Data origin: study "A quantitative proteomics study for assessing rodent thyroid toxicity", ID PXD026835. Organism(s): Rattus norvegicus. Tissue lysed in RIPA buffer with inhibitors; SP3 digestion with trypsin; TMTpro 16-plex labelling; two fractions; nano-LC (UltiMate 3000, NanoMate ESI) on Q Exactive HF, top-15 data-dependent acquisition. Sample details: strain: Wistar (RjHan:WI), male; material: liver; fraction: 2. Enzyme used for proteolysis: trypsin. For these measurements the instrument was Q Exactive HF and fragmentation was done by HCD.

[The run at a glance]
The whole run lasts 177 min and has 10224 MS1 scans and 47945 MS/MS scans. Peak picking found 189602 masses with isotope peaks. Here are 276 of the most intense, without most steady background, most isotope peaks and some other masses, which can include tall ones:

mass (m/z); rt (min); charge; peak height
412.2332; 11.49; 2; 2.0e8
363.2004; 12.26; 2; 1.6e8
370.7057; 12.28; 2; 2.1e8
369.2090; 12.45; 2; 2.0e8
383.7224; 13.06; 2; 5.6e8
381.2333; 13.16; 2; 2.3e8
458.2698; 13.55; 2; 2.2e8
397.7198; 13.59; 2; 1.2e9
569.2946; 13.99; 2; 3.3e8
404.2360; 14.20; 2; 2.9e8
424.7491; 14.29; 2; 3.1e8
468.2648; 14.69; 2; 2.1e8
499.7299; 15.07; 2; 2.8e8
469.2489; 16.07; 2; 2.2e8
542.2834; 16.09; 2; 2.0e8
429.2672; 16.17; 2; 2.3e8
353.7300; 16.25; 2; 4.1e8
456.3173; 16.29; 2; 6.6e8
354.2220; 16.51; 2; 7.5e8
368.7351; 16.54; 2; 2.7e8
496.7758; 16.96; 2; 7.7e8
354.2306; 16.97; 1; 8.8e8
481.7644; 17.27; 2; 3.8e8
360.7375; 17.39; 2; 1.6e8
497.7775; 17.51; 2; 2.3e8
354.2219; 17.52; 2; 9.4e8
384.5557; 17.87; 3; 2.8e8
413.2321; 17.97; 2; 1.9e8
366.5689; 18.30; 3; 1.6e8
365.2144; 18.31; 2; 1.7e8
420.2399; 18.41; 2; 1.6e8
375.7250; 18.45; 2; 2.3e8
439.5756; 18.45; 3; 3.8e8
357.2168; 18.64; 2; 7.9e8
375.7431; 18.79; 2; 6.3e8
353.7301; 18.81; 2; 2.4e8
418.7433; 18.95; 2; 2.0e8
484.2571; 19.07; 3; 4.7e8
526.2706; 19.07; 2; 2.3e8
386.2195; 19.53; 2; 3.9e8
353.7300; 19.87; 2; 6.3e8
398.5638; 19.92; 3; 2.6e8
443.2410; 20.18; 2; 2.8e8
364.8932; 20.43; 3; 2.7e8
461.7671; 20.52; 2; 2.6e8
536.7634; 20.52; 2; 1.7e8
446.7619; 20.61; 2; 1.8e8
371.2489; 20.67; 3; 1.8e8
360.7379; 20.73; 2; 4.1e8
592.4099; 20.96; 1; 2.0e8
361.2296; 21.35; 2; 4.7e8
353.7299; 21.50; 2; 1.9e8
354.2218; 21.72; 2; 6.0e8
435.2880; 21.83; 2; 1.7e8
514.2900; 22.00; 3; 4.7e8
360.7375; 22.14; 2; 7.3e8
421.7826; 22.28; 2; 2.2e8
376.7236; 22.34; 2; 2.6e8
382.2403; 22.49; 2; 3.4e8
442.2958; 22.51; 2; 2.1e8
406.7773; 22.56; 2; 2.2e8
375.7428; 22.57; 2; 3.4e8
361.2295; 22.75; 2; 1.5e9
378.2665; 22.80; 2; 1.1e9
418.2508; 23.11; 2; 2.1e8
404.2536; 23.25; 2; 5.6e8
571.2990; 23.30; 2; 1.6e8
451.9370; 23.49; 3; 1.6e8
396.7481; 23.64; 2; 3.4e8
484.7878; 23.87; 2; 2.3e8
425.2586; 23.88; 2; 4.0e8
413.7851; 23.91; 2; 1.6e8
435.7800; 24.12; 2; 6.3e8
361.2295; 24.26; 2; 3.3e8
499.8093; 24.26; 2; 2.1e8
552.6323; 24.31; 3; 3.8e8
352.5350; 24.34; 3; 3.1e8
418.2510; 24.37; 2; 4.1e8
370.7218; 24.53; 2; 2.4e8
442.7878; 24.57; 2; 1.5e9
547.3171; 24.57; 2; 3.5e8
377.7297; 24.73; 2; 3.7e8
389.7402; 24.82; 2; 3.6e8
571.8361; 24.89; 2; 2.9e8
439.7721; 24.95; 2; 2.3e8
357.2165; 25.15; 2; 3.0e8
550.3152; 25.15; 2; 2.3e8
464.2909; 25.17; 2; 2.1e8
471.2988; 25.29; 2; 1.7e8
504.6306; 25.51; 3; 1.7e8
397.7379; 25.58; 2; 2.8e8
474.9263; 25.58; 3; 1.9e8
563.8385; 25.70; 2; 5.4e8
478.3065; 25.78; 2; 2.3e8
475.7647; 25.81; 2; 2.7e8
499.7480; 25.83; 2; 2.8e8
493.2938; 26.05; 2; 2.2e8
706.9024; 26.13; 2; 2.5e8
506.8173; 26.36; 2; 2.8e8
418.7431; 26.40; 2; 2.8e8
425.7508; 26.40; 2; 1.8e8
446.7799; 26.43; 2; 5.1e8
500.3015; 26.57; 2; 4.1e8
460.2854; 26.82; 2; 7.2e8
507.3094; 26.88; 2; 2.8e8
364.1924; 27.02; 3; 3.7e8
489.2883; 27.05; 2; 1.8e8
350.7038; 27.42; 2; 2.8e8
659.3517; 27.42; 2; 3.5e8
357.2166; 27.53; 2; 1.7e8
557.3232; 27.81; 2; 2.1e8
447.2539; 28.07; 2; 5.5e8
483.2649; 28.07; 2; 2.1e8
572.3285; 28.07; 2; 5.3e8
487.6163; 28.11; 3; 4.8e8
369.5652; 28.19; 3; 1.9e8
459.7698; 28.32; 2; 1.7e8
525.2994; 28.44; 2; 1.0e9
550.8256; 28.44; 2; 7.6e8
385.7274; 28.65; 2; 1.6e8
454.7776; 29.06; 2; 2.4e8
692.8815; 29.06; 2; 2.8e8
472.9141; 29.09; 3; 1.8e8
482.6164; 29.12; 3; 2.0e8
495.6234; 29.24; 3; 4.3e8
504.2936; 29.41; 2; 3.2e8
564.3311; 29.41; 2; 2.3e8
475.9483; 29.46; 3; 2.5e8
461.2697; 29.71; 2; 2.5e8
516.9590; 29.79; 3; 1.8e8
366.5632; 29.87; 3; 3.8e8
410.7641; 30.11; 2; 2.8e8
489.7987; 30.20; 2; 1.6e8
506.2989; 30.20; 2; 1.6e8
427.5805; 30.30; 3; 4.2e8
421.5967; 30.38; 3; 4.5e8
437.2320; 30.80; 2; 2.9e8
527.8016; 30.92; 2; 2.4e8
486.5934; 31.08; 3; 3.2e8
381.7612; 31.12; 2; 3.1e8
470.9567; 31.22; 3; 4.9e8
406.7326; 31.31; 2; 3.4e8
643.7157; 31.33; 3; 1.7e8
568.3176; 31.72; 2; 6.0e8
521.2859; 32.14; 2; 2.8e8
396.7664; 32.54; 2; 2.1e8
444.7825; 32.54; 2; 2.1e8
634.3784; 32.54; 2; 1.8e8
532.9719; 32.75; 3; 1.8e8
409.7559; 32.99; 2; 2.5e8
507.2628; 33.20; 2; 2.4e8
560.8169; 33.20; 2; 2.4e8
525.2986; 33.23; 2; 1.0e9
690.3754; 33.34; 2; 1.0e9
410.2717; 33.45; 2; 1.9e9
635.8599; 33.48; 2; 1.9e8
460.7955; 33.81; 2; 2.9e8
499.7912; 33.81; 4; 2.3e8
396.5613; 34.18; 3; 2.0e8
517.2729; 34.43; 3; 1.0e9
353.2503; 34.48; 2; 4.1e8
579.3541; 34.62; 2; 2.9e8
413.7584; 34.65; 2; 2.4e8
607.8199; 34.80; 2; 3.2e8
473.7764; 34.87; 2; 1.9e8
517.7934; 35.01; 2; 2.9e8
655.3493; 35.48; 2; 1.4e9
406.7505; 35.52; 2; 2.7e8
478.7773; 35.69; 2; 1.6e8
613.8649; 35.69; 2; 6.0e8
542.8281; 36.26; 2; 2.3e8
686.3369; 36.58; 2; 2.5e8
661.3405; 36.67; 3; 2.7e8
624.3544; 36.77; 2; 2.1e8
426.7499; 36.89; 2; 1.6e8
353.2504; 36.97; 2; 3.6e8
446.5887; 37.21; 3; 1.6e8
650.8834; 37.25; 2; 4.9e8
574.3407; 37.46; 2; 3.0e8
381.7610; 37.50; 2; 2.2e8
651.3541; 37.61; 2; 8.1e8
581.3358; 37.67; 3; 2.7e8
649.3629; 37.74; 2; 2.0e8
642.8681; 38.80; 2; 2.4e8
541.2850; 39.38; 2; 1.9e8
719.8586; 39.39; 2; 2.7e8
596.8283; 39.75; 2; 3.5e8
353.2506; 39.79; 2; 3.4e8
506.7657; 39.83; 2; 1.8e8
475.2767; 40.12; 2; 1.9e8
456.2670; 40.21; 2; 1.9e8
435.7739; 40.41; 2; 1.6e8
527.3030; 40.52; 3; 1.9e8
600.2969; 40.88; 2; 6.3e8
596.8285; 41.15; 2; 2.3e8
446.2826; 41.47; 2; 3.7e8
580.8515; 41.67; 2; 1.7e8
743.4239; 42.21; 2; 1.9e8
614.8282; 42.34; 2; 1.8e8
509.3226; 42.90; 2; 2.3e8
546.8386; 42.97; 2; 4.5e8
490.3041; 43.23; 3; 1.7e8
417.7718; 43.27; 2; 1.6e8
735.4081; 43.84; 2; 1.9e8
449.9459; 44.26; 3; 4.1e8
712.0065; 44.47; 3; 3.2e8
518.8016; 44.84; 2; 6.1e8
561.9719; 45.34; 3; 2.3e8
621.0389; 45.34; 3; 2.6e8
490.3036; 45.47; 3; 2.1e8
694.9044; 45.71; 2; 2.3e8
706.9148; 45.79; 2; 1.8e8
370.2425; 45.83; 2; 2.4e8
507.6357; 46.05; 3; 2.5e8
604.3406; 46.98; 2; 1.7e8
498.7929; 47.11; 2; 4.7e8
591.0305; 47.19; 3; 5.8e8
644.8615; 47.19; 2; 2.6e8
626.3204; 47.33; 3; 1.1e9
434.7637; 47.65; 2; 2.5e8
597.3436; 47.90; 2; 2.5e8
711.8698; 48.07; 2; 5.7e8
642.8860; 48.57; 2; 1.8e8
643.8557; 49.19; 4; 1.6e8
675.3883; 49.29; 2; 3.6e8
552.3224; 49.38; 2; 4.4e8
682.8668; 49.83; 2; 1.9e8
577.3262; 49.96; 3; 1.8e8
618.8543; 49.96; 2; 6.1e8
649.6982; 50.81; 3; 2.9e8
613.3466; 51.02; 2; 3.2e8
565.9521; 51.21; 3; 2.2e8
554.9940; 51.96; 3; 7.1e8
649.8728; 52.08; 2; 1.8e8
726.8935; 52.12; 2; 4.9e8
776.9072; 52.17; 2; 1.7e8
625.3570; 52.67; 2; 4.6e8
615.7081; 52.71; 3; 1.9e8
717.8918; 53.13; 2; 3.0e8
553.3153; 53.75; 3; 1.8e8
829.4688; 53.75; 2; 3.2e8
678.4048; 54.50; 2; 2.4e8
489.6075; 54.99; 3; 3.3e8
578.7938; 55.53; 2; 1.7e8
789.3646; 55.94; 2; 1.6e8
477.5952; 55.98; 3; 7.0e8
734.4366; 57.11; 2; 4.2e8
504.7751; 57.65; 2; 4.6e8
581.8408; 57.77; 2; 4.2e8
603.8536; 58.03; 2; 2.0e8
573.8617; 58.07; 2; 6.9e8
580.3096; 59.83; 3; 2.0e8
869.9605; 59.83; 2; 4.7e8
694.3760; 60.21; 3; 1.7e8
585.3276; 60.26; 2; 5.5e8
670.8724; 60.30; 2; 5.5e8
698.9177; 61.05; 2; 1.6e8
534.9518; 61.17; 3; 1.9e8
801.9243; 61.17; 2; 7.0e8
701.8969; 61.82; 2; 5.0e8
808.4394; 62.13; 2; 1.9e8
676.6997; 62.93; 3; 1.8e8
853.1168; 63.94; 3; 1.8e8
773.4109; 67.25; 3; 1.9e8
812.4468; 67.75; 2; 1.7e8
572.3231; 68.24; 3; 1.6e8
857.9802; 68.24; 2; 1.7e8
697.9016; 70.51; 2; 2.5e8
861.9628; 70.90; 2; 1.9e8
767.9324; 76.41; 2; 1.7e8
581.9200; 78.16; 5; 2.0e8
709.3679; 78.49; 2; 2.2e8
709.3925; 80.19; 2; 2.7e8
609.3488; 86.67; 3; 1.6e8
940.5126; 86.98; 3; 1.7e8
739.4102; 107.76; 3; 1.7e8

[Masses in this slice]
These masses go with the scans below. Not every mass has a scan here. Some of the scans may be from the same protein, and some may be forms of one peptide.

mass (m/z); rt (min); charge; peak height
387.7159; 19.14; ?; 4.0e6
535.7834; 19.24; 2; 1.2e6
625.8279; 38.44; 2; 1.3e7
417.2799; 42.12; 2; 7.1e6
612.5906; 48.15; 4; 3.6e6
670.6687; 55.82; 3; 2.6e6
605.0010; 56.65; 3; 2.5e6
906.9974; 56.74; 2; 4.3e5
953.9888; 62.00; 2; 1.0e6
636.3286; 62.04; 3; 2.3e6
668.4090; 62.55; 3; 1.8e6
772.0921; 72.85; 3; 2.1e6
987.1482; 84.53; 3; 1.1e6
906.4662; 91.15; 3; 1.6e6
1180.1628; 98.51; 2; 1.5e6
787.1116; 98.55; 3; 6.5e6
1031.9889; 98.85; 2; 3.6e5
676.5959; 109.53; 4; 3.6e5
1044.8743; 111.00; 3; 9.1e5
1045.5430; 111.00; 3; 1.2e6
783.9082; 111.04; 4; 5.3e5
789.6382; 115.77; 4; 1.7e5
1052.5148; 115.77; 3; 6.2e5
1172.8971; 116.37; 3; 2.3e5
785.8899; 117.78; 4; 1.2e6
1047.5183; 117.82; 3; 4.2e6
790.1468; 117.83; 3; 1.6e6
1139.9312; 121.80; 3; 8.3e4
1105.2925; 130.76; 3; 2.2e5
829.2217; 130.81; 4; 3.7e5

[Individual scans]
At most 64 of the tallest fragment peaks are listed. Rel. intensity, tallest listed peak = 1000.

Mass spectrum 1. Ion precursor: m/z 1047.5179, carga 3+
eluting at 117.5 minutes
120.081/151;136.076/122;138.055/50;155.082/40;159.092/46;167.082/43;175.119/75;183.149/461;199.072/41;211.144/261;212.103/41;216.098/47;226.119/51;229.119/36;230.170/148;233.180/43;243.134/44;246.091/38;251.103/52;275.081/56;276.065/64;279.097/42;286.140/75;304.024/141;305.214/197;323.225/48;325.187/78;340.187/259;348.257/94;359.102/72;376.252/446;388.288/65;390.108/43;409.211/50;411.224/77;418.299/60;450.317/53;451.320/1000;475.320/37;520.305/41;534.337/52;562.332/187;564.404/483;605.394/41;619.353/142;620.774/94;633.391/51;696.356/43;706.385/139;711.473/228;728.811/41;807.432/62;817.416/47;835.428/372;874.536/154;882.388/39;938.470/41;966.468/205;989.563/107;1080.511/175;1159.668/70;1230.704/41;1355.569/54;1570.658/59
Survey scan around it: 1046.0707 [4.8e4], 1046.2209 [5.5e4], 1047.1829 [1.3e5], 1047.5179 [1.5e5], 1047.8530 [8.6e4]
Ion assignments:
ion	m/z
y1 +K[+304.2071]	451.320
y2 +I	564.404
y3 +F	711.473
y4 +Y	874.536
y5 +D	989.563
y7 +GL	1159.668
y8 +A	1230.704
b1 +[+304.2071]-A	376.252
b2 +W	562.332
b3 +G	619.353
b4 +S	706.385
b5 +E	835.428
b6 +M	966.468
b7 +N	1080.511
b9 +C[+57.0215]D	1355.569
b11 +TN	1570.658
b5-18	817.416
a1	348.257
a2	534.337
a5	807.432
a6	938.470
int(PL-28)	183.149
int(PL)	211.144
int(NP)	212.103
int(TN)	216.098
int(LD)	229.119
int(LE)	243.134
int(MN)	246.091
int(DY-28)	251.103
int(NC[+57.0215])	275.081
int(C[+57.0215]D)	276.065
int(DY)	279.097
int(GLD)	286.140
int(NPL)	325.187
int(PLE)	340.187
int(NC[+57.0215]D)	390.108
int(PLEA)	411.224
immonium F	120.081
immonium Y	136.076
immonium W	159.092
tag ion	305.214
Ranked matches:
  [+304.2071]-AWGSEMNC[+57.0215]DTNPLEAGLDYFIK[+304.2071] isolated at M+1 (99%)

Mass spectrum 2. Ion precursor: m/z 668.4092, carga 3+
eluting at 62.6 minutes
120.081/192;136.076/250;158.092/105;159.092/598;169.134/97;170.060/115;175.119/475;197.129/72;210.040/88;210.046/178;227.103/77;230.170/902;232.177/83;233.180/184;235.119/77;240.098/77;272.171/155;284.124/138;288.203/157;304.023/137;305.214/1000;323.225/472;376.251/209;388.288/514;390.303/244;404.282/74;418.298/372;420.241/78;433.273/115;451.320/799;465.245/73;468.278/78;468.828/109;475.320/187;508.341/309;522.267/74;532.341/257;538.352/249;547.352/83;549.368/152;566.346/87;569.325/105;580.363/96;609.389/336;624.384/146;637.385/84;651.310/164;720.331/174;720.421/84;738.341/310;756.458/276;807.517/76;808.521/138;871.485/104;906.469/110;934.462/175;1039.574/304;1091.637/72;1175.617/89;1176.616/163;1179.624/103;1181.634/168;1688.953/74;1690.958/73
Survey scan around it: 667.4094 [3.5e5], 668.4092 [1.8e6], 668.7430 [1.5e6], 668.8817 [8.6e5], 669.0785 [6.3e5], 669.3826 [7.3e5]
Ion assignments:
ion	m/z
y1 +K[+304.2071]	451.320
y2 +G	508.341
y3 +T	609.389
y4 +F	756.458
y5 +D	871.485
y7 +PA	1039.574
b1 +[+304.2071]-L	418.298
b2 +N	532.341
b6^2	624.384
a1	390.303
int(PAD)	284.124
immonium F	120.081
tag ion	305.214
Ranked matches:
  [+304.2071]-LNK[+304.2071]PADFTGK[+304.2071] (99%)

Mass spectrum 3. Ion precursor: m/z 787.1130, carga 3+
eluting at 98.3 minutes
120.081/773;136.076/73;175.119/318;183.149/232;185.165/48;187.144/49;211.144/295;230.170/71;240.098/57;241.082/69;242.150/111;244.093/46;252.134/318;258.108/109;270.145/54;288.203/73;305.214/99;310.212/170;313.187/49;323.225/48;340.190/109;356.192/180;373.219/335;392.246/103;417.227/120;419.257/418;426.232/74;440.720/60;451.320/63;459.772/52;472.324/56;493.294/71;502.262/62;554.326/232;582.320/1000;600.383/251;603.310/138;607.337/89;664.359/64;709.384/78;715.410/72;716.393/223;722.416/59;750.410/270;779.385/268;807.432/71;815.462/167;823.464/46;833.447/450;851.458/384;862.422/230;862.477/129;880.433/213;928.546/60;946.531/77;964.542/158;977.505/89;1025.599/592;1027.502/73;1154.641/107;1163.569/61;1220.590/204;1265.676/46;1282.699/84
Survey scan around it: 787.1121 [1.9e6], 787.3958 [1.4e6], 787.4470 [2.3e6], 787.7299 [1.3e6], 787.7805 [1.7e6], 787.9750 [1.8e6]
Ion assignments:
ion	m/z
y1 +R	175.119
y3 +PT	373.219
y4 +E	502.262
y5 +T	603.310
y6 +L	716.393
y7 +V	815.462
y8 +L	928.546
y9 +P	1025.599
y10 +E	1154.641
y11 +Q	1282.699
b1 +[+304.2071]-N	419.257
b2 +Y	582.320
b4 +PA	750.410
b5 +T	851.458
b6 +I	964.542
y3-17	356.192
y11-17	1265.676
b5-18	833.447
b6-18	946.531
a2	554.326
a4	722.416
a5	823.464
int(PL-28)	183.149
int(PL)	211.144
int(QE-18)	240.098
int(IQ)	242.150
int(PAT-18)	252.134
int(QE)	258.108
int(PAT)	270.145
int(PLV)	310.212
immonium Y	136.076
tag ion	305.214
Ranked matches:
  [+304.2071]-NYPATIIQEPLVLTEPTR (99%)

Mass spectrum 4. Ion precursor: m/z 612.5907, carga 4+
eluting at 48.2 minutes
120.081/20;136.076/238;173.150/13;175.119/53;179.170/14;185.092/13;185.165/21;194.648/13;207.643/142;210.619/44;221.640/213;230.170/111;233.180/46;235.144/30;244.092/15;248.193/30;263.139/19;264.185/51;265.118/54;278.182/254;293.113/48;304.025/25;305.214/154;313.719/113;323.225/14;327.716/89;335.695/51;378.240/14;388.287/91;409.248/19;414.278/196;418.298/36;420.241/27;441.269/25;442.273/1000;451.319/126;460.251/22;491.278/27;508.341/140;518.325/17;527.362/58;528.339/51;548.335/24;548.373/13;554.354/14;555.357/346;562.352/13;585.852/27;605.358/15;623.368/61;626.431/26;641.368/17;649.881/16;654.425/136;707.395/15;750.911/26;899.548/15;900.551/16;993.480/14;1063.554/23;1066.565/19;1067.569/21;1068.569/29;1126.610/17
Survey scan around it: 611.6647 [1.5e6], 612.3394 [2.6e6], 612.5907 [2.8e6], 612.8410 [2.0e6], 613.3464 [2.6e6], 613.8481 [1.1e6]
Ion assignments:
ion	m/z
y1 +K[+304.2071]	451.319
y2 +G	508.341
y3 +D	623.368
y4^2 +K[+304.2071]	528.339
y5^2 +D	585.852
y6^2 +Q	649.881
y7^2 +D	707.395
y8^2 +S	750.911
b1 +[+304.2071]-H	442.273
b1^2	221.640
b2 +L	555.357
b2^2	278.182
b3 +V	654.425
b3^2	327.716
b4^2 +Y	409.248
y3-18	605.358
y6-17^2	641.368
a1	414.278
a2	527.362
a3	626.431
int(VY-28)	235.144
int(DQ)	244.092
int(VY)	263.139
int(YE-28)	265.118
int(YE)	293.113
int(DK[+304.2071])	548.335
immonium Y	136.076
tag ion	305.214
Ranked matches:
  [+304.2071]-HLVYESDQDK[+304.2071]DGK[+304.2071] isolated at M+1 (99%)

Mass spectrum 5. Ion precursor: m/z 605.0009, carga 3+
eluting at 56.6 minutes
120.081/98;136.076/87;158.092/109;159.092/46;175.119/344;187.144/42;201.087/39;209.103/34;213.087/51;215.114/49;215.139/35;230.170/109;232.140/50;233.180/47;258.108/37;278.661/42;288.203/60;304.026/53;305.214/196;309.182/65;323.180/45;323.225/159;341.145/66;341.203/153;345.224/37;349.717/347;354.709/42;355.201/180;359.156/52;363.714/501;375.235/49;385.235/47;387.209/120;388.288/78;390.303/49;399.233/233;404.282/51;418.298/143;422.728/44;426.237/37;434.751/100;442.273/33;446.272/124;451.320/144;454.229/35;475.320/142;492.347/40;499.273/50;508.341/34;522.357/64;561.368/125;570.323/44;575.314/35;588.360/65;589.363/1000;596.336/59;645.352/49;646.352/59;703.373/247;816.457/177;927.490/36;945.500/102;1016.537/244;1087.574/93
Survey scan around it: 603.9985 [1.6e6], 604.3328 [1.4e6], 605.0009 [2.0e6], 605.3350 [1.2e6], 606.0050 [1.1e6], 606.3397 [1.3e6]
Ion assignments:
ion	m/z
y1 +R	175.119
y2 +G	232.140
y3 +I	345.224
y4 +T	446.272
y5 +E	575.314
y6 +A	646.352
y7 +G	703.373
y8 +I	816.457
y9 +E	945.500
y10 +A	1016.537
y11 +A	1087.574
b1 +[+304.2071]-I	418.298
b2 +G	475.320
b3 +N	589.363
b4^2 +H	363.714
b5^2 +A	399.233
b6^2 +A	434.751
b7^2 +E	499.273
y1-17	158.092
y2-17	215.114
y9-18	927.490
b4-18^2	354.709
b4-17^2	355.201
b6-17^2	426.237
a1	390.303
a3	561.368
int(TI-28)	187.144
int(AE)	201.087
int(HA)	209.103
int(TI)	215.139
int(GAE)	258.108
int(GAET)	359.156
tag ion	305.214
Ranked matches:
  [+304.2071]-IGNHAAEIGAETIGR (99%)

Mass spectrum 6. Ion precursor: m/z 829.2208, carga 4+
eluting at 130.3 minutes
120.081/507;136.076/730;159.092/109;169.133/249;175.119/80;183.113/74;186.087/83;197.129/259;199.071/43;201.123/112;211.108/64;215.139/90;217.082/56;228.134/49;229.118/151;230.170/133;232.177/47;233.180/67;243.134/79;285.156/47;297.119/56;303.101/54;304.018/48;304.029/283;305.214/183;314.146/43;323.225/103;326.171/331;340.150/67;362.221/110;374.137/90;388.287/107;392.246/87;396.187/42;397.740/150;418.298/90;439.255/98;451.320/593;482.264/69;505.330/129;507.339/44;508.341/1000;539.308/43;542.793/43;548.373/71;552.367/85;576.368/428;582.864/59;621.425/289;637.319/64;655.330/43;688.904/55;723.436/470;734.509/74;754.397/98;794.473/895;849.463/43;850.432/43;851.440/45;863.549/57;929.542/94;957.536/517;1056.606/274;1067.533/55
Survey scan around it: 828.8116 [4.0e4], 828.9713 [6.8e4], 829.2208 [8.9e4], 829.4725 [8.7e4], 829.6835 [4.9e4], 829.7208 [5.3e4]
Ion assignments:
ion	m/z
y1 +K[+304.2071]	451.320
y2 +G	508.341
y3 +L	621.425
y4 +L	734.509
y5 +E	863.549
b1 +[+304.2071]-S	392.246
b2 +L	505.330
b3 +A	576.368
b4 +F	723.436
b5 +A	794.473
b6 +Y	957.536
b7 +V	1056.606
a3	548.373
a6	929.542
int(VP-28)	169.133
int(LS-18)	183.113
int(GQ)	186.087
int(VP)	197.129
int(SE-18)	199.071
int(LS)	201.123
int(VE-18)	211.108
int(EL-28)	215.139
int(SE)	217.082
int(QV)	228.134
int(VE)	229.118
int(EL)	243.134
int(VGQ)	285.156
int(GQQ)	314.146
int(PVE)	326.171
int(PVEL)	439.255
int(PVELSE)	655.330
immonium F	120.081
immonium Y	136.076
tag ion	305.214
Ranked matches:
  [+304.2071]-SLAFAYVPVELSEVGQQVEVELLGK[+304.2071] isolated at M+1 (98%)

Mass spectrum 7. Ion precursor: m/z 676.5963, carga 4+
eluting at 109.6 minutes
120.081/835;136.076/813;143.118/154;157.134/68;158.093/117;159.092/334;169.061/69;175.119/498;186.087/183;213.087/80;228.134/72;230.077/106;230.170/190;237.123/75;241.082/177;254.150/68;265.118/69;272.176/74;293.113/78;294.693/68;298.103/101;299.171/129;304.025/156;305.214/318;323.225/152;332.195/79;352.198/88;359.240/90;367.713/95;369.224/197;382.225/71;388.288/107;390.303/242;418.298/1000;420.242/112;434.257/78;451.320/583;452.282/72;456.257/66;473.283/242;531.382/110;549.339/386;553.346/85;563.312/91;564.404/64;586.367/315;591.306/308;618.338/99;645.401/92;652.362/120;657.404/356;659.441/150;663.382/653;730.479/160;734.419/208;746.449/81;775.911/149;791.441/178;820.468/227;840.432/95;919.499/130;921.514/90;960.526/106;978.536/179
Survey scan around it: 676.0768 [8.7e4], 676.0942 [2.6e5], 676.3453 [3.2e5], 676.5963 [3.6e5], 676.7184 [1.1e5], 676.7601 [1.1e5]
Ion assignments:
ion	m/z
y1 +R	175.119
y3 +AL	359.240
y4 +N	473.283
y5 +L	586.367
y6 +A	657.404
y7 +Y	820.468
y8 +T	921.514
y9 +G	978.536
y10^2 +F	563.312
b1 +[+304.2071]-I	418.298
b2 +M	549.339
b3 +N	663.382
b4 +A	734.419
b5 +G	791.441
b6 +Q	919.499
y1-17	158.093
y4-17	456.257
y9-18	960.526
a1	390.303
int(NA)	186.087
int(LN)	228.134
int(DN)	230.077
int(TY-28)	237.123
int(TY)	265.118
int(ALN)	299.171
immonium F	120.081
immonium Y	136.076
tag ion	305.214
Ranked matches:
  [+304.2071]-IMNAGQEEGIDNFGTYALNALR isolated at M+2 (99%)

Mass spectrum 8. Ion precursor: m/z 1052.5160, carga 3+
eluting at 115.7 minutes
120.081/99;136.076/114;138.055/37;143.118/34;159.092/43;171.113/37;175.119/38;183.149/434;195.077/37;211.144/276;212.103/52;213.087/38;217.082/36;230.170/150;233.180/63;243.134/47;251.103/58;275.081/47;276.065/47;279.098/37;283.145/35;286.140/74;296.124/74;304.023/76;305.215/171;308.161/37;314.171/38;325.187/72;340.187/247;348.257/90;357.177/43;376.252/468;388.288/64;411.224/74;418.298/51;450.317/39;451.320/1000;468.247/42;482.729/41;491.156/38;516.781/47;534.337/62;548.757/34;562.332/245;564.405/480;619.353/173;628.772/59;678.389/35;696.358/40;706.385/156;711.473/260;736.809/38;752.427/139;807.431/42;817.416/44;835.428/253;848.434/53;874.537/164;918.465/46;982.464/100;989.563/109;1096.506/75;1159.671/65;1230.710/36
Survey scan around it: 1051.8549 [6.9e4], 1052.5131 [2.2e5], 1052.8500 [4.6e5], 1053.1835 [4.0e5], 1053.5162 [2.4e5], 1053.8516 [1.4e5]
Ion assignments:
ion	m/z
y1 +K[+304.2071]	451.320
y2 +I	564.405
y3 +F	711.473
y4 +Y	874.537
y5 +D	989.563
y7 +GL	1159.671
y8 +A	1230.710
b1 +[+304.2071]-A	376.252
b2 +W	562.332
b3 +G	619.353
b4 +S	706.385
b5 +E	835.428
b6 +M[+15.9949]	982.464
b7 +N	1096.506
b5-18	817.416
b6-64	918.465
a1	348.257
a2	534.337
a4	678.389
a5	807.431
int(GL-28)	143.118
int(GL)	171.113
int(PL-28)	183.149
int(PL)	211.144
int(NP)	212.103
int(SE)	217.082
int(LE)	243.134
int(DY-28)	251.103
int(NC[+57.0215])	275.081
int(C[+57.0215]D)	276.065
int(DY)	279.098
int(GLD)	286.140
int(LEA)	314.171
int(NPL)	325.187
int(PLE)	340.187
int(AGLD)	357.177
int(PLEA)	411.224
int(PLEAG)	468.247
int(NC[+57.0215]DT)	491.156
immonium F	120.081
immonium Y	136.076
immonium W	159.092
tag ion	305.215
Ranked matches:
  [+304.2071]-AWGSEM[+15.9949]NC[+57.0215]DTNPLEAGLDYFIK[+304.2071] (99%)

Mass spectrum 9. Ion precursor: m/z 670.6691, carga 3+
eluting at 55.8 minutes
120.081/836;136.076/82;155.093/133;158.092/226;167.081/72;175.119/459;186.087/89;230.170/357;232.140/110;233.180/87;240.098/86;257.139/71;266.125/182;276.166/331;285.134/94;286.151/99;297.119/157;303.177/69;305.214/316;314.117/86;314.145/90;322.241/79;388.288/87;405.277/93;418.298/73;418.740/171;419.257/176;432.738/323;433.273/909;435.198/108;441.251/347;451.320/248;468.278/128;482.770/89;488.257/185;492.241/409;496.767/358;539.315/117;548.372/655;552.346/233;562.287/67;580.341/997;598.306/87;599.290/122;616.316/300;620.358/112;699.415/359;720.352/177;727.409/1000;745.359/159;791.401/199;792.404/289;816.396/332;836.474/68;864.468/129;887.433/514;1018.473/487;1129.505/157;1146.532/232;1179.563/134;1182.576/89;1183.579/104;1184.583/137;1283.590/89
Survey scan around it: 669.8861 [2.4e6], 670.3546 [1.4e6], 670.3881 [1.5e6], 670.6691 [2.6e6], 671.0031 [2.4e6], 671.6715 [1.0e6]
Ion assignments:
ion	m/z
y1 +R	175.119
y2 +G	232.140
y3 +A	303.177
y5 +GQ	488.257
y6 +Q	616.316
y7 +E	745.359
y8 +A	816.396
y9 +A	887.433
y10 +M	1018.473
y11 +Q	1146.532
y12 +H	1283.590
b1 +[+304.2071]-Q	433.273
b2 +F	580.341
b3 +F	727.409
b4 +H	864.468
b4^2	432.738
b5^2 +Q	496.767
b6^2 +M	562.287
y1-17	158.092
y3-17	286.151
y6-17	599.290
y11-17	1129.505
a1	405.277
a2	552.346
a3	699.415
a4	836.474
int(QG)	186.087
int(FH-28)	257.139
int(HQ)	266.125
int(FH)	285.134
int(QGQ)	314.145
immonium F	120.081
tag ion	305.214
Ranked matches:
  [+304.2071]-QFFHQMAAEQGQAGR (99%)

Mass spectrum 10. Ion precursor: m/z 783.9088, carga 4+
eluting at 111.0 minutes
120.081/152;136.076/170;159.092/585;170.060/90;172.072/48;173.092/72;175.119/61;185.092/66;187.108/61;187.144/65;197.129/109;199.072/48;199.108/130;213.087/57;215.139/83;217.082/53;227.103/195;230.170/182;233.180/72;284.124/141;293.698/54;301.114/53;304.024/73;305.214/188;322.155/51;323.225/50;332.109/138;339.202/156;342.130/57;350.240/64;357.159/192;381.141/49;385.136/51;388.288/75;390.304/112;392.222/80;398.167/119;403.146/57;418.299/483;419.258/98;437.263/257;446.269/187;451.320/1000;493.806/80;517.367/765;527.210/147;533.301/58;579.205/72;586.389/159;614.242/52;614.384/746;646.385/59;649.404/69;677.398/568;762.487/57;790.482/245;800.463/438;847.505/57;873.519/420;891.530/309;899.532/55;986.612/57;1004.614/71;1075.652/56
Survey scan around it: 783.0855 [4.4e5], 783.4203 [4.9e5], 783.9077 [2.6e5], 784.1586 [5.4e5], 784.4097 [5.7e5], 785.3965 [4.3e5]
Ion assignments:
ion	m/z
y1 +K[+304.2071]	451.320
y2 +Y	614.384
y3 +W	800.463
y4 +V	899.532
b1 +[+304.2071]-L	418.299
b2 +V	517.367
b3 +C[+57.0215]	677.398
b4 +L	790.482
b5 +T	891.530
b6 +L	1004.614
b7 +A	1075.652
y3-17^2	392.222
b5-18	873.519
b6-18	986.612
a1	390.304
a3	649.404
a4	762.487
int(GN)	172.072
int(AT)	173.092
int(DP-28)	185.092
int(SV)	187.108
int(LT-28)	187.144
int(LT-18)	197.129
int(TD-18)	199.072
int(PE-28)	199.108
int(DP)	213.087
int(LT)	215.139
int(TD)	217.082
int(PE)	227.103
int(PEG)	284.124
int(EGN)	301.114
int(TDD)	332.109
int(DPE)	342.130
int(PEGN)	398.167
int(ATDD)	403.146
int(PEGNE)	527.210
int(PEGNES)	614.242
immonium Y	136.076
immonium W	159.092
tag ion	305.214
Ranked matches:
  [+304.2071]-LVC[+57.0215]LTLATDDVDPEGNESVWYK[+304.2071] (98%)

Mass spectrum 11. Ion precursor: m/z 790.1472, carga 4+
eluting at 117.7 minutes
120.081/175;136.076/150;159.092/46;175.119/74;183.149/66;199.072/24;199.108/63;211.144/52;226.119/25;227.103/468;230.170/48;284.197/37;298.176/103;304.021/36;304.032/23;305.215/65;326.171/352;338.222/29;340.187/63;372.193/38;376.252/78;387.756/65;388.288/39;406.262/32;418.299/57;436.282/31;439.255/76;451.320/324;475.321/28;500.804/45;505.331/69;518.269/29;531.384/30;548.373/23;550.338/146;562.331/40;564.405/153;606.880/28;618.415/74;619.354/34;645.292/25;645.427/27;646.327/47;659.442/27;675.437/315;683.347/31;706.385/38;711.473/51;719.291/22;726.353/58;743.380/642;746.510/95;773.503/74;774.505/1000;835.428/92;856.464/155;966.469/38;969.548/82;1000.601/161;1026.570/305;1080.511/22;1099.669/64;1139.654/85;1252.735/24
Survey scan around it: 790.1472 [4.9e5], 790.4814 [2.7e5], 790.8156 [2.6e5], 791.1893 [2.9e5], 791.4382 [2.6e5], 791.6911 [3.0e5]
Ion assignments:
ion	m/z
y1 +K[+304.2071]	451.320
y2 +I	564.405
y3 +F	711.473
b1 +[+304.2071]-A	376.252
b2 +W	562.331
b3 +G	619.354
b4 +S	706.385
b5 +E	835.428
immonium F	120.081
immonium Y	136.076
immonium W	159.092
tag ion	305.215
Ranked matches:
  [+304.2071]-AWGSEM[+15.9949]NC[+57.0215]DTNPLEAGLDYFIK[+304.2071] isolated at M+2 (60%)
  [+304.2071]-AWGSEMNC[+57.0215]DTNP[+15.9949]LEAGLDYFIK[+304.2071] isolated at M+2 (5%)

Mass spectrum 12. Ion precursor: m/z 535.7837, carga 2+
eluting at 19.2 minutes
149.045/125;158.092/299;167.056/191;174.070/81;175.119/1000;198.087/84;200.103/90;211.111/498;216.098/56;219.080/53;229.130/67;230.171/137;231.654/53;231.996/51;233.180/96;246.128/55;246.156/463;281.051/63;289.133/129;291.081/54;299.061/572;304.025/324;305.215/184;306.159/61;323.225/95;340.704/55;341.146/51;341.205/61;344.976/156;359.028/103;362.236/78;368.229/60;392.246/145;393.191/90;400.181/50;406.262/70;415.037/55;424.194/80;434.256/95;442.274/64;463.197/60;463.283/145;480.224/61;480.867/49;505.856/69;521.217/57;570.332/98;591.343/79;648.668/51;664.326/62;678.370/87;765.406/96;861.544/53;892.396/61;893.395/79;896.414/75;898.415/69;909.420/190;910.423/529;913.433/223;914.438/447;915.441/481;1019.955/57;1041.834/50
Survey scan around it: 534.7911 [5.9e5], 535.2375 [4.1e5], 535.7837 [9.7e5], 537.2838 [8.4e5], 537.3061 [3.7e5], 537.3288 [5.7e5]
Ion assignments:
ion	m/z
y1 +R	175.119
y2 +M	306.159
y3 +S	393.191
y4 +S	480.224
b1 +[+304.2071]-S	392.246
b2 +A	463.283
b3 +Q	591.343
b4 +S	678.370
b5 +S	765.406
y1-17	158.092
y2-17	289.133
y4-17	463.197
tag ion	305.215
Ranked matches:
  [+304.2071]-SAQSSMR (99%)

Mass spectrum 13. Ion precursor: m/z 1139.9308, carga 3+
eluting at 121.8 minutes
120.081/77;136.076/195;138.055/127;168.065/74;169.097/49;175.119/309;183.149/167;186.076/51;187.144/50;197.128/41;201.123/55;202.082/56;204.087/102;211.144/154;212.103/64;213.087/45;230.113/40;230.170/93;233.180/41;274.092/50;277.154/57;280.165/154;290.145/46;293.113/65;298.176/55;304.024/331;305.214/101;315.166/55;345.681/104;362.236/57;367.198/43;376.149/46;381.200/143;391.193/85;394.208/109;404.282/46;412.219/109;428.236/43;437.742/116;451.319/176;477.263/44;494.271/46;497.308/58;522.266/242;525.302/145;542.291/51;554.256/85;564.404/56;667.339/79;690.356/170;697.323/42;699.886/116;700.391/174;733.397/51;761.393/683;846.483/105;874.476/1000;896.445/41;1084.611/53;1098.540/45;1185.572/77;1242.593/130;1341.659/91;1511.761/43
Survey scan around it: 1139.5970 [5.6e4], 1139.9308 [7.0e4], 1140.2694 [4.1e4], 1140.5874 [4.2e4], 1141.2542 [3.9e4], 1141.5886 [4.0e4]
Ion assignments:
ion	m/z
y1 +R	175.119
y2 +D	290.145
y3 +T	391.193
y4 +Y	554.256
y5 +L	667.339
y7 +TQ	896.445
y9 +TT	1098.540
y10 +S	1185.572
y11 +G	1242.593
y12 +V	1341.659
y14 +GI	1511.761
b1 +[+304.2071]-G	362.236
b2 +C[+57.0215]	522.266
b4 +PA	690.356
b5 +A	761.393
b6 +L	874.476
b8 +PL	1084.611
a2	494.271
a5	733.397
a6	846.483
int(PA)	169.097
int(LP-28)	183.149
int(LS)	201.123
int(SN)	202.082
int(LP)	211.144
int(TQ-18)	212.103
int(TQ)	230.113
int(LY)	277.154
int(PLS-18)	280.165
int(YE)	293.113
int(PLS)	298.176
int(LSN)	315.166
int(PLSN)	412.219
int(PLSNL)	525.302
immonium Y	136.076
tag ion	305.214
Ranked matches:
  [+304.2071]-GC[+57.0215]PAALPLSNLYETLGIVGSTTTQLYTDR isolated at M+2 (98%)

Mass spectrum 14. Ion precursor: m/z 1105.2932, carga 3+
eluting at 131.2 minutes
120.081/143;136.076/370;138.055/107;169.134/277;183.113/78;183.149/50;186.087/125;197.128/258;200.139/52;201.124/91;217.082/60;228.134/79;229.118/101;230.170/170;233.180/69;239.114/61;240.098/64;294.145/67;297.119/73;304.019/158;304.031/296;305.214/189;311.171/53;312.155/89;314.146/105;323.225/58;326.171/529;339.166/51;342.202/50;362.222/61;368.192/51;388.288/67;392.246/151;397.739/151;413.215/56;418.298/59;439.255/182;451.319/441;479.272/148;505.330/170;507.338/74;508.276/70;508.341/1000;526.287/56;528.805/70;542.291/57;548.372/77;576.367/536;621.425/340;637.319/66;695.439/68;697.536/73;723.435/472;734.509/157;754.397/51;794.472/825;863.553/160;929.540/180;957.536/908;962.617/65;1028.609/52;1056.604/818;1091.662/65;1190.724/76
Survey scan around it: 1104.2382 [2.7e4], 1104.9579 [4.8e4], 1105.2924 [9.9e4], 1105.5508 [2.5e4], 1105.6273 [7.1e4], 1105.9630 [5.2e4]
Ion assignments:
ion	m/z
y1 +K[+304.2071]	451.319
y2 +G	508.341
y3 +L	621.425
y4 +L	734.509
y5 +E	863.553
y6 +V	962.617
y7 +E	1091.662
y8 +V	1190.724
b1 +[+304.2071]-S	392.246
b2 +L	505.330
b3 +A	576.367
b4 +F	723.435
b5 +A	794.472
b6 +Y	957.536
b7 +V	1056.604
a3	548.372
a4	695.439
a6	929.540
a7	1028.609
int(VP-28)	169.134
int(LS-18)	183.113
int(GQ)	186.087
int(VP)	197.128
int(QV-28)	200.139
int(LS)	201.124
int(SE)	217.082
int(QV)	228.134
int(VE)	229.118
int(GQQ)	314.146
int(PVE)	326.171
int(VEL)	342.202
int(VGQQ)	413.215
int(PVEL)	439.255
int(PVELS)	526.287
immonium F	120.081
immonium Y	136.076
tag ion	305.214
Ranked matches:
  [+304.2071]-SLAFAYVPVELSEVGQQVEVELLGK[+304.2071] isolated at M+1 (99%)

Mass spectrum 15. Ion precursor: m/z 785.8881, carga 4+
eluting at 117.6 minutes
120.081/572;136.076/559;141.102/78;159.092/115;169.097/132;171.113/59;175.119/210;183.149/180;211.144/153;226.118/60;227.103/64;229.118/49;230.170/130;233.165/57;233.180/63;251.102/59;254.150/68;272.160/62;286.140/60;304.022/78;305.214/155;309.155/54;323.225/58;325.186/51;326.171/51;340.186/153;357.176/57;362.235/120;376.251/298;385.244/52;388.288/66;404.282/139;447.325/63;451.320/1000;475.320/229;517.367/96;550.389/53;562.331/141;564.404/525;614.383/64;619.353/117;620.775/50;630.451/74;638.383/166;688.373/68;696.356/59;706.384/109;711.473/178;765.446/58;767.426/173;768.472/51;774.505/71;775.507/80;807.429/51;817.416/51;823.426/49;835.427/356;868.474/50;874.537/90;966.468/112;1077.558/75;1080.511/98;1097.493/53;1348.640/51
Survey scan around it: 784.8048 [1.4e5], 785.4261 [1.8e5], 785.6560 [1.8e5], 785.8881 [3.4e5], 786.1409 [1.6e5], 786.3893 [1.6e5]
Ion assignments:
ion	m/z
y1 +K[+304.2071]	451.320
y2 +I	564.404
y3 +F	711.473
y4 +Y	874.537
b1 +[+304.2071]-A	376.251
b2 +W	562.331
b3 +G	619.353
b4 +S	706.384
b5 +E	835.427
b6 +M	966.468
b7 +N	1080.511
b4-18	688.373
b5-18	817.416
a5	807.429
int(GL)	171.113
int(PL-28)	183.149
int(PL)	211.144
int(LD)	229.118
int(GLD)	286.140
int(NPL)	325.186
int(PLE)	340.186
int(AGLD)	357.176
immonium F	120.081
immonium Y	136.076
immonium W	159.092
tag ion	305.214
Ranked matches:
  [+304.2071]-AWGSEMNC[+57.0215]DTNPLEAGLDYFIK[+304.2071] isolated at M+1 (70%)
  [+304.2071]-AWGSEMNC[+57.0215]DTN[+0.9840]PLEAGLDYFIK[+304.2071] (30%)

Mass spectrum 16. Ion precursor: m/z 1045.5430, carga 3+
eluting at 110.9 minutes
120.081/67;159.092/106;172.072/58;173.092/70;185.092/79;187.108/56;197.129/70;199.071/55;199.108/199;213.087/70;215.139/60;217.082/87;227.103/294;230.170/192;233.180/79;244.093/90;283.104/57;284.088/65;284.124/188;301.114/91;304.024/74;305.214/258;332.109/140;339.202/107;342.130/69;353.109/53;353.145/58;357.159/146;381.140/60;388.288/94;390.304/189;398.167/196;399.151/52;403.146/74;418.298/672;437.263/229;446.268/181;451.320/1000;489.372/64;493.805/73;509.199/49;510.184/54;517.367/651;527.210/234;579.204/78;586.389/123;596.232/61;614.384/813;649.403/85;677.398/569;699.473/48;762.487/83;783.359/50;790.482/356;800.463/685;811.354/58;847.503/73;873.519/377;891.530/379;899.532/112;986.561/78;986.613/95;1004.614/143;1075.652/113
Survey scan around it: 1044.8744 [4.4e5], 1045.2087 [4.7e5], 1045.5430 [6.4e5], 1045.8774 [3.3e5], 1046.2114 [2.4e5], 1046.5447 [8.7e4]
Ion assignments:
ion	m/z
y1 +K[+304.2071]	451.320
y2 +Y	614.384
y3 +W	800.463
y4 +V	899.532
y5 +S	986.561
b1 +[+304.2071]-L	418.298
b2 +V	517.367
b3 +C[+57.0215]	677.398
b4 +L	790.482
b5 +T	891.530
b6 +L	1004.614
b7 +A	1075.652
b5-18	873.519
b6-18	986.613
a1	390.304
a2	489.372
a3	649.403
a4	762.487
int(GN)	172.072
int(AT)	173.092
int(DP-28)	185.092
int(SV)	187.108
int(LT-18)	197.129
int(TD-18)	199.071
int(PE-28)	199.108
int(DP)	213.087
int(LT)	215.139
int(TD)	217.082
int(PE)	227.103
int(NE)	244.093
int(EGN-18)	283.104
int(PEG)	284.124
int(EGN)	301.114
int(TDD)	332.109
int(DPE)	342.130
int(PEGN)	398.167
int(DPEG)	399.151
int(ATDD)	403.146
int(PEGNE)	527.210
immonium W	159.092
tag ion	305.214
Ranked matches:
  [+304.2071]-LVC[+57.0215]LTLATDDVDPEGNESVWYK[+304.2071] isolated at M+2 (99%)

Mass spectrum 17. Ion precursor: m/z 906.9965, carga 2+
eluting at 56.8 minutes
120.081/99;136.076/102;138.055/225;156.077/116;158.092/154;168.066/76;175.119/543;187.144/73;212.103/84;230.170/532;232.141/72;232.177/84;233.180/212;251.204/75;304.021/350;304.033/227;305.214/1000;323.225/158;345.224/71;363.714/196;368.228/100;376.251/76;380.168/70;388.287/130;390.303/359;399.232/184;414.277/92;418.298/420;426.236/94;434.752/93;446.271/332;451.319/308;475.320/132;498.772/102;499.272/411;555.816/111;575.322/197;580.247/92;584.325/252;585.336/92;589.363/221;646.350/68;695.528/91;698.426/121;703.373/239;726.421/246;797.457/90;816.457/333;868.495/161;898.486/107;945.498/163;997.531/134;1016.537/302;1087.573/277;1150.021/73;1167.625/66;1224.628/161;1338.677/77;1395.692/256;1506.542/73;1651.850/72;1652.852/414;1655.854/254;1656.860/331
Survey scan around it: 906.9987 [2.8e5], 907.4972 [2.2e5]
The same neutral mass as scan 5, at another charge and at about the same time. The peaks in common include that scan's y3, y4, y6, y7, y8, y9, y10 and y11.
Ion assignments:
ion	m/z
y1 +R	175.119
y2 +G	232.141
y3 +I	345.224
y4 +T	446.271
y6 +AE	646.350
y7 +G	703.373
y8 +I	816.457
y9 +E	945.498
y10 +A	1016.537
y11 +A	1087.573
y12 +H	1224.628
y13 +N	1338.677
y14 +G	1395.692
b1 +[+304.2071]-I	418.298
b2 +G	475.320
b3 +N	589.363
b4 +H	726.421
b5 +A	797.457
b6 +A	868.495
b7 +E	997.531
b7^2	499.272
b8^2 +I	555.816
b9^2 +G	584.325
y1-17	158.092
a1	390.303
a4	698.426
precursor-17^2	898.486
int(GNHA)	380.168
tag ion	305.214
Ranked matches:
  [+304.2071]-IGNHAAEIGAETIGR (99%)

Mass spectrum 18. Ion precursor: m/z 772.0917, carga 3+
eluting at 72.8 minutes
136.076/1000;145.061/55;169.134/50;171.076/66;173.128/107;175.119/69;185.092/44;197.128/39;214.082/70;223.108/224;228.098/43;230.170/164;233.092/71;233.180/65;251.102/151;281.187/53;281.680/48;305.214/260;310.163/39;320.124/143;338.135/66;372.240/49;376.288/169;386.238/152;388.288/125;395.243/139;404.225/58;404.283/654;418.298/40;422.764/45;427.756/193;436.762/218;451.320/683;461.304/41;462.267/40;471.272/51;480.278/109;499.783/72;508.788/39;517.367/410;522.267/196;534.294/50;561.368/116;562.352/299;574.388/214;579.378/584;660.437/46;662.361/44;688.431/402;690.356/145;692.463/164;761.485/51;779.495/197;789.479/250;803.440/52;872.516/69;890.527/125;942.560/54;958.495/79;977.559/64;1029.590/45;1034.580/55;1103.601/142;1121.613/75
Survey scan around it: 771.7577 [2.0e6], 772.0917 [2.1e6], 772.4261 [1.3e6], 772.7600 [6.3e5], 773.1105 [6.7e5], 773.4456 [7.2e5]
Ion assignments:
ion	m/z
y1 +K[+304.2071]	451.320
y2 +Q	579.378
y3 +I	692.463
y4 +S	779.495
y5 +Y	942.560
y6 +S	1029.590
b1 +[+304.2071]-V	404.283
b2 +I	517.367
b3 +G	574.388
b4 +N	688.431
b5 +T	789.479
b6 +T	890.527
b7 +S	977.559
b8 +G	1034.580
b9 +S	1121.613
y2-18	561.368
y2-17	562.352
y2-17^2	281.680
y4-18	761.485
b6-18	872.516
b9-18	1103.601
a1	376.288
a4	660.437
int(SG)	145.061
int(SY-28)	223.108
int(SY-18)	233.092
int(SY)	251.102
int(SYS-18)	320.124
int(SYS)	338.135
immonium Y	136.076
tag ion	305.214
Ranked matches:
  [+304.2071]-VIGNTTSGSYSYSIQK[+304.2071] isolated at M+1 (99%)

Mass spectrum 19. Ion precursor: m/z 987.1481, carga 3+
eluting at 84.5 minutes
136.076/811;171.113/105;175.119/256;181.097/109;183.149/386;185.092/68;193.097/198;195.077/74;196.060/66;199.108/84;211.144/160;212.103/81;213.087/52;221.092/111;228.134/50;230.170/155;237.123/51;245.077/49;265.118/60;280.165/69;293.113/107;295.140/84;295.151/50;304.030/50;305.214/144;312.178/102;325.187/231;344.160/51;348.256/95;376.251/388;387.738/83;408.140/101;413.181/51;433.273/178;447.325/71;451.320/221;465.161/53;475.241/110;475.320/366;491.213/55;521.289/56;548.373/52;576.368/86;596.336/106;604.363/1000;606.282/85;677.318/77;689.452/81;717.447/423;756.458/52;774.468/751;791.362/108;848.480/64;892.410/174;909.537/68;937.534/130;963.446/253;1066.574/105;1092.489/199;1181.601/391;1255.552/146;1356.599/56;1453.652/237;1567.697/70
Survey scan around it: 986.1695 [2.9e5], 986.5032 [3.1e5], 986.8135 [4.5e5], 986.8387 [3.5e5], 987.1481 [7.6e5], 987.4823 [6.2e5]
Ion assignments:
ion	m/z
y1 +R	175.119
y2 +H	312.178
y3 +Y	475.241
y4 +M	606.282
y5 +A	677.318
y6 +N	791.362
y7 +T	892.410
y8 +A	963.446
y9 +E	1092.489
y10 +Y	1255.552
y11 +T	1356.599
y12 +P	1453.652
y13 +N	1567.697
b1 +[+304.2071]-A	376.251
b2 +V	475.320
b3 +E	604.363
b4 +I	717.447
b5 +G	774.468
b6 +Y	937.534
b7 +E	1066.574
b8 +D	1181.601
y2-17	295.151
b5-18	756.458
a1	348.256
a2	447.325
a3	576.368
a4	689.452
a6	909.537
int(IG)	171.113
int(PT-18)	181.097
int(PI-28)	183.149
int(DP-28)	185.092
int(GY-28)	193.097
int(PT)	199.108
int(PI)	211.144
int(NP)	212.103
int(DP)	213.087
int(GY)	221.092
int(IN)	228.134
int(TY-28)	237.123
int(ED)	245.077
int(TY)	265.118
int(YE)	293.113
int(PIN)	325.187
int(YED)	408.140
int(GYED)	465.161
int(PTYE)	491.213
immonium Y	136.076
tag ion	305.214
Ranked matches:
  [+304.2071]-AVEIGYEDPINPTYEATNAMYHR isolated at M+1 (99%)

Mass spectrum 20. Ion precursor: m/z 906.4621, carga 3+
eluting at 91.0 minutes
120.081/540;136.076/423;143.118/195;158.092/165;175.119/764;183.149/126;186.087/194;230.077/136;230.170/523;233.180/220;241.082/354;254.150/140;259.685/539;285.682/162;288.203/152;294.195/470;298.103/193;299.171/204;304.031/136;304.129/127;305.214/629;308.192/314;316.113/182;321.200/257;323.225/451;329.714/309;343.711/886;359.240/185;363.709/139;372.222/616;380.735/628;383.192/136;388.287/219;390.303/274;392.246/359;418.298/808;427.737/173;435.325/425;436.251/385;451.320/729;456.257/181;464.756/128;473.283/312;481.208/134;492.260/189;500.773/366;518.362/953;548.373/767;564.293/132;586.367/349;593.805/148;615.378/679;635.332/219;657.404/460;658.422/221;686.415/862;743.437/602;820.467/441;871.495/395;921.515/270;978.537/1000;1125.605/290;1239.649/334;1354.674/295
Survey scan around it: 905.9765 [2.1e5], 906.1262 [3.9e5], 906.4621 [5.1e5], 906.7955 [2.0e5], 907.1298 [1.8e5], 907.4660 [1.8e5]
Ion assignments:
ion	m/z
y1 +R	175.119
y2 +L	288.203
y3 +A	359.240
y4 +N	473.283
y5 +L	586.367
y6 +A	657.404
y7 +Y	820.467
y8 +T	921.515
y9 +G	978.537
y10 +F	1125.605
y11 +N	1239.649
y12 +D	1354.674
b1 +[+304.2071]-I	418.298
y1-17	158.092
y4-17	456.257
b3-64	615.378
b4-64	686.415
b5-64	743.437
b6-64	871.495
a1	390.303
int(EEG-18)	298.103
int(ALN)	299.171
int(EEG)	316.113
immonium F	120.081
immonium Y	136.076
tag ion	305.214
Ranked matches:
  [+304.2071]-IM[+15.9949]NAGQEEGIDNFGTYALNALR (90%)

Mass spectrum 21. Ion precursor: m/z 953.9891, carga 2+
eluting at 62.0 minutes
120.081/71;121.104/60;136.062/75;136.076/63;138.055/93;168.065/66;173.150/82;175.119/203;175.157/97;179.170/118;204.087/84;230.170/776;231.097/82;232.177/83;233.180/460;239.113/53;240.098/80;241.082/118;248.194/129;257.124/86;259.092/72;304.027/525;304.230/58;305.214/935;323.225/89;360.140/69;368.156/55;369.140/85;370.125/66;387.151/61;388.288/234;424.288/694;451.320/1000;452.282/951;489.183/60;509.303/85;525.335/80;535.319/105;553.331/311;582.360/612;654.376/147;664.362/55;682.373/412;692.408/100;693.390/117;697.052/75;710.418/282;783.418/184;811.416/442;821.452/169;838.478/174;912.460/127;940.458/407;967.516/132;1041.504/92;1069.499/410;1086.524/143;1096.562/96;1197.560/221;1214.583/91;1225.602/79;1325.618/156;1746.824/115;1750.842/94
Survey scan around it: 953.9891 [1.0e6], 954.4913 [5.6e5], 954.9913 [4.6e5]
Ion assignments:
ion	m/z
y1 +K[+304.2071]	451.320
y2 +M	582.360
y3 +Q	710.418
y4 +Q	838.478
y5 +E	967.516
y6 +E	1096.562
y7 +E	1225.602
b1 +[+304.2071]-F	452.282
b2 +T	553.331
b3 +E	682.373
b4 +E	811.416
b5 +E	940.458
b6 +E	1069.499
b7 +Q	1197.560
b8 +Q	1325.618
y3-18	692.408
y3-17	693.390
y4-17	821.452
b2-18	535.319
b3-18	664.362
a1	424.288
a2	525.335
a3	654.376
a4	783.418
a5	912.460
a6	1041.504
int(TE)	231.097
int(EE-18)	241.082
int(QQ)	257.124
int(EE)	259.092
int(TEE)	360.140
int(EEQ-18)	369.140
int(EEQ)	387.151
int(TEEE)	489.183
immonium F	120.081
tag ion	305.214
Ranked matches:
  [+304.2071]-FTEEEEQQMK[+304.2071] (99%)

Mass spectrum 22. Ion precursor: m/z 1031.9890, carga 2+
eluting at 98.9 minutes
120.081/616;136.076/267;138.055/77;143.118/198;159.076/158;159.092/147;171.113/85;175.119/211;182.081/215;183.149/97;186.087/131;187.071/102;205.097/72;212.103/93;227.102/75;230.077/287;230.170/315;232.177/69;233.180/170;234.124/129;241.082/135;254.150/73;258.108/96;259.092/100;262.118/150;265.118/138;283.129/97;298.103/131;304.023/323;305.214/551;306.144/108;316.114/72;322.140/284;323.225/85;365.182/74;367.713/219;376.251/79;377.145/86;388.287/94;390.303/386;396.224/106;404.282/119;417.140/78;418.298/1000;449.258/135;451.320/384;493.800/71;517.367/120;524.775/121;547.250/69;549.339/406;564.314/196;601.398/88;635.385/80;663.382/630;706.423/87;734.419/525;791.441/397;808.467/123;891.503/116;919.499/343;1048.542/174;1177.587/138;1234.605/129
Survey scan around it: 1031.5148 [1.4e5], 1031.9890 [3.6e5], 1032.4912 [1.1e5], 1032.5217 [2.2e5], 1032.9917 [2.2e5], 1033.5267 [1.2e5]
Ion assignments:
ion	m/z
y1 +Y	182.081
y2 +T	283.129
b1 +[+304.2071]-I	418.298
b2 +M	549.339
b3 +N	663.382
b4 +A	734.419
b5 +G	791.441
b6 +Q	919.499
b7 +E	1048.542
b8 +E	1177.587
b9 +G	1234.605
y2-18	265.118
y3-18	322.140
a1	390.303
a3	635.385
a4	706.423
a6	891.503
int(GI-28)	143.118
int(GT)	159.076
int(GI)	171.113
int(NA)	186.087
int(EG)	187.071
int(FG)	205.097
int(DN)	230.077
int(NF-28)	234.124
int(EE-18)	241.082
int(QE)	258.108
int(EE)	259.092
int(NF)	262.118
int(EEG-18)	298.103
int(FGT)	306.144
int(EEG)	316.114
int(DNF)	377.145
immonium F	120.081
immonium Y	136.076
tag ion	305.214
Ranked matches:
  [+304.2071]-IMNAGQEEGIDNFGTY (99%)

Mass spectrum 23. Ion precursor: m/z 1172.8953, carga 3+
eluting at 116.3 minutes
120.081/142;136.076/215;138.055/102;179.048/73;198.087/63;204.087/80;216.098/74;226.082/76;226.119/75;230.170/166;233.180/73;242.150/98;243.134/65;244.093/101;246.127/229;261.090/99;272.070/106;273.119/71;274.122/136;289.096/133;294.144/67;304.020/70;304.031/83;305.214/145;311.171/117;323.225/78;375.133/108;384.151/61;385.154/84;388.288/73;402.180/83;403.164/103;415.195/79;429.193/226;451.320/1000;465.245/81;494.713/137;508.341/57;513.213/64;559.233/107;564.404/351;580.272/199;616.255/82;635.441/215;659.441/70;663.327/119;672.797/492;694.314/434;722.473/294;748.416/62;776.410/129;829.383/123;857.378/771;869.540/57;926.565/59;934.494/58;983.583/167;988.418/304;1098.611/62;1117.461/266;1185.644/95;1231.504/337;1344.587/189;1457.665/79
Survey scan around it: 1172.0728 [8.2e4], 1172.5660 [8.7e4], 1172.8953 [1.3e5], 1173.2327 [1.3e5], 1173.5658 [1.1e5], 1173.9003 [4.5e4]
Ion assignments:
ion	m/z
y1 +K[+304.2071]	451.320
y2 +I	564.404
y3 +A	635.441
y4 +S	722.473
y5 +F	869.540
y6 +G	926.565
y7 +G	983.583
y8 +D	1098.611
y9 +S	1185.644
b1 +[+304.2071]-C[+57.0215]	465.245
b2 +D	580.272
b3 +N	694.314
b4 +Y	857.378
b5 +M	988.418
b6 +E	1117.461
b7 +N	1231.504
b8 +L	1344.587
b9 +L	1457.665
a4	829.383
int(ASG-18)	198.087
int(ASG)	216.098
int(EN-18)	226.082
int(LQ)	242.150
int(IE)	243.134
int(EN)	244.093
int(C[+57.0215]I-28)	246.127
int(ME)	261.090
int(ASGG)	273.119
int(C[+57.0215]I)	274.122
int(QC[+57.0215])	289.096
int(MEN)	375.133
int(C[+57.0215]IE-18)	385.154
int(LQC[+57.0215])	402.180
int(C[+57.0215]IE)	403.164
immonium F	120.081
immonium Y	136.076
tag ion	305.214
Ranked matches:
  [+304.2071]-C[+57.0215]DNYMENLLQC[+57.0215]IEASGGASDGGFSAIK[+304.2071] isolated at M+1 (98%)

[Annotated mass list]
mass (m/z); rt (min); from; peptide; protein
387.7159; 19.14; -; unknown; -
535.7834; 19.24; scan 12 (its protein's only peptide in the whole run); [+304.2071]-SAQSSMR; Tgfbi (rests on one peptide)
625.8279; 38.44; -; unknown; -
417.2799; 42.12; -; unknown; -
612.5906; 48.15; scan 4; [+304.2071]-HLVYESDQDK[+304.2071]DGK[+304.2071] isolated at M+1; Calu
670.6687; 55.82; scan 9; [+304.2071]-QFFHQMAAEQGQAGR; Prodh
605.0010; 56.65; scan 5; [+304.2071]-IGNHAAEIGAETIGR; Hba-a3
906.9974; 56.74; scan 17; [+304.2071]-IGNHAAEIGAETIGR; Hba-a3
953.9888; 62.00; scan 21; [+304.2071]-FTEEEEQQMK[+304.2071]; Prodh
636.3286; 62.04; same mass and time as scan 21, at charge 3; [+304.2071]-FTEEEEQQMK[+304.2071]; Prodh
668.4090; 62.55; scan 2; [+304.2071]-LNK[+304.2071]PADFTGK[+304.2071]; Dmgdh
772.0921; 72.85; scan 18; [+304.2071]-VIGNTTSGSYSYSIQK[+304.2071] isolated at M+1; Dmgdh
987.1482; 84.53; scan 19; [+304.2071]-AVEIGYEDPINPTYEATNAMYHR isolated at M+1; Prodh
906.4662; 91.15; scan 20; [+304.2071]-IM[+15.9949]NAGQEEGIDNFGTYALNALR; Dmgdh
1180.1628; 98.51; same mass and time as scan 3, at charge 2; [+304.2071]-NYPATIIQEPLVLTEPTR; Dmgdh
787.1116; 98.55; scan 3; [+304.2071]-NYPATIIQEPLVLTEPTR; Dmgdh
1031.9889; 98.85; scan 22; [+304.2071]-IMNAGQEEGIDNFGTY; Dmgdh
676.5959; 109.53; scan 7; [+304.2071]-IMNAGQEEGIDNFGTYALNALR isolated at M+2; Dmgdh
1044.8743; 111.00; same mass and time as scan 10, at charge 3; [+304.2071]-LVC[+57.0215]LTLATDDVDPEGNESVWYK[+304.2071]; Dmgdh
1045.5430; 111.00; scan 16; [+304.2071]-LVC[+57.0215]LTLATDDVDPEGNESVWYK[+304.2071] isolated at M+2; Dmgdh
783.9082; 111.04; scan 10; [+304.2071]-LVC[+57.0215]LTLATDDVDPEGNESVWYK[+304.2071]; Dmgdh
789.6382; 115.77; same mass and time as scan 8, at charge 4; [+304.2071]-AWGSEM[+15.9949]NC[+57.0215]DTNPLEAGLDYFIK[+304.2071]; Dmgdh
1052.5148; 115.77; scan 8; [+304.2071]-AWGSEM[+15.9949]NC[+57.0215]DTNPLEAGLDYFIK[+304.2071]; Dmgdh
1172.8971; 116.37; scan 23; [+304.2071]-C[+57.0215]DNYMENLLQC[+57.0215]IEASGGASDGGFSAIK[+304.2071] isolated at M+1; Prodh
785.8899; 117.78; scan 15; [+304.2071]-AWGSEMNC[+57.0215]DTNPLEAGLDYFIK[+304.2071] isolated at M+1 (uncertain); Dmgdh
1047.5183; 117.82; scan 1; [+304.2071]-AWGSEMNC[+57.0215]DTNPLEAGLDYFIK[+304.2071] isolated at M+1; Dmgdh
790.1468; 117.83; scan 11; [+304.2071]-AWGSEM[+15.9949]NC[+57.0215]DTNPLEAGLDYFIK[+304.2071] isolated at M+2 (uncertain); Dmgdh, if the peptide is right
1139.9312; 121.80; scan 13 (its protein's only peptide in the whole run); [+304.2071]-GC[+57.0215]PAALPLSNLYETLGIVGSTTTQLYTDR isolated at M+2; Tgfbi (rests on one peptide)
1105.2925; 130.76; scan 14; [+304.2071]-SLAFAYVPVELSEVGQQVEVELLGK[+304.2071] isolated at M+1; Dmgdh
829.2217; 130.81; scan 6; [+304.2071]-SLAFAYVPVELSEVGQQVEVELLGK[+304.2071] isolated at M+1; Dmgdh

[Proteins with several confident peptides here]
- Scans 1, 2, 3, 6, 7, 8, 10, 14, 15, 16, 18, 20 and 22: 8 peptides of Dimethylglycine dehydrogenase, mitochondrial (Dmgdh, Q63342). These scans cover residues 691-712, 719-750, 765-786 and 789-847 of its 857 residues. Scan 11 may belong here too.
- Scans 9, 19, 21 and 23: 4 peptides of Proline dehydrogenase (Prodh, F1MAR6). These scans cover residues 234-260, 282-296, 374-383 and 480-502 of its 626 residues.
- Scans 12 and 13: 2 peptides of Transforming growth factor-beta-induced protein ig-h3 (Tgfbi, D4A8G5). These scans cover residues 96-124 and 663-669 of its 685 residues.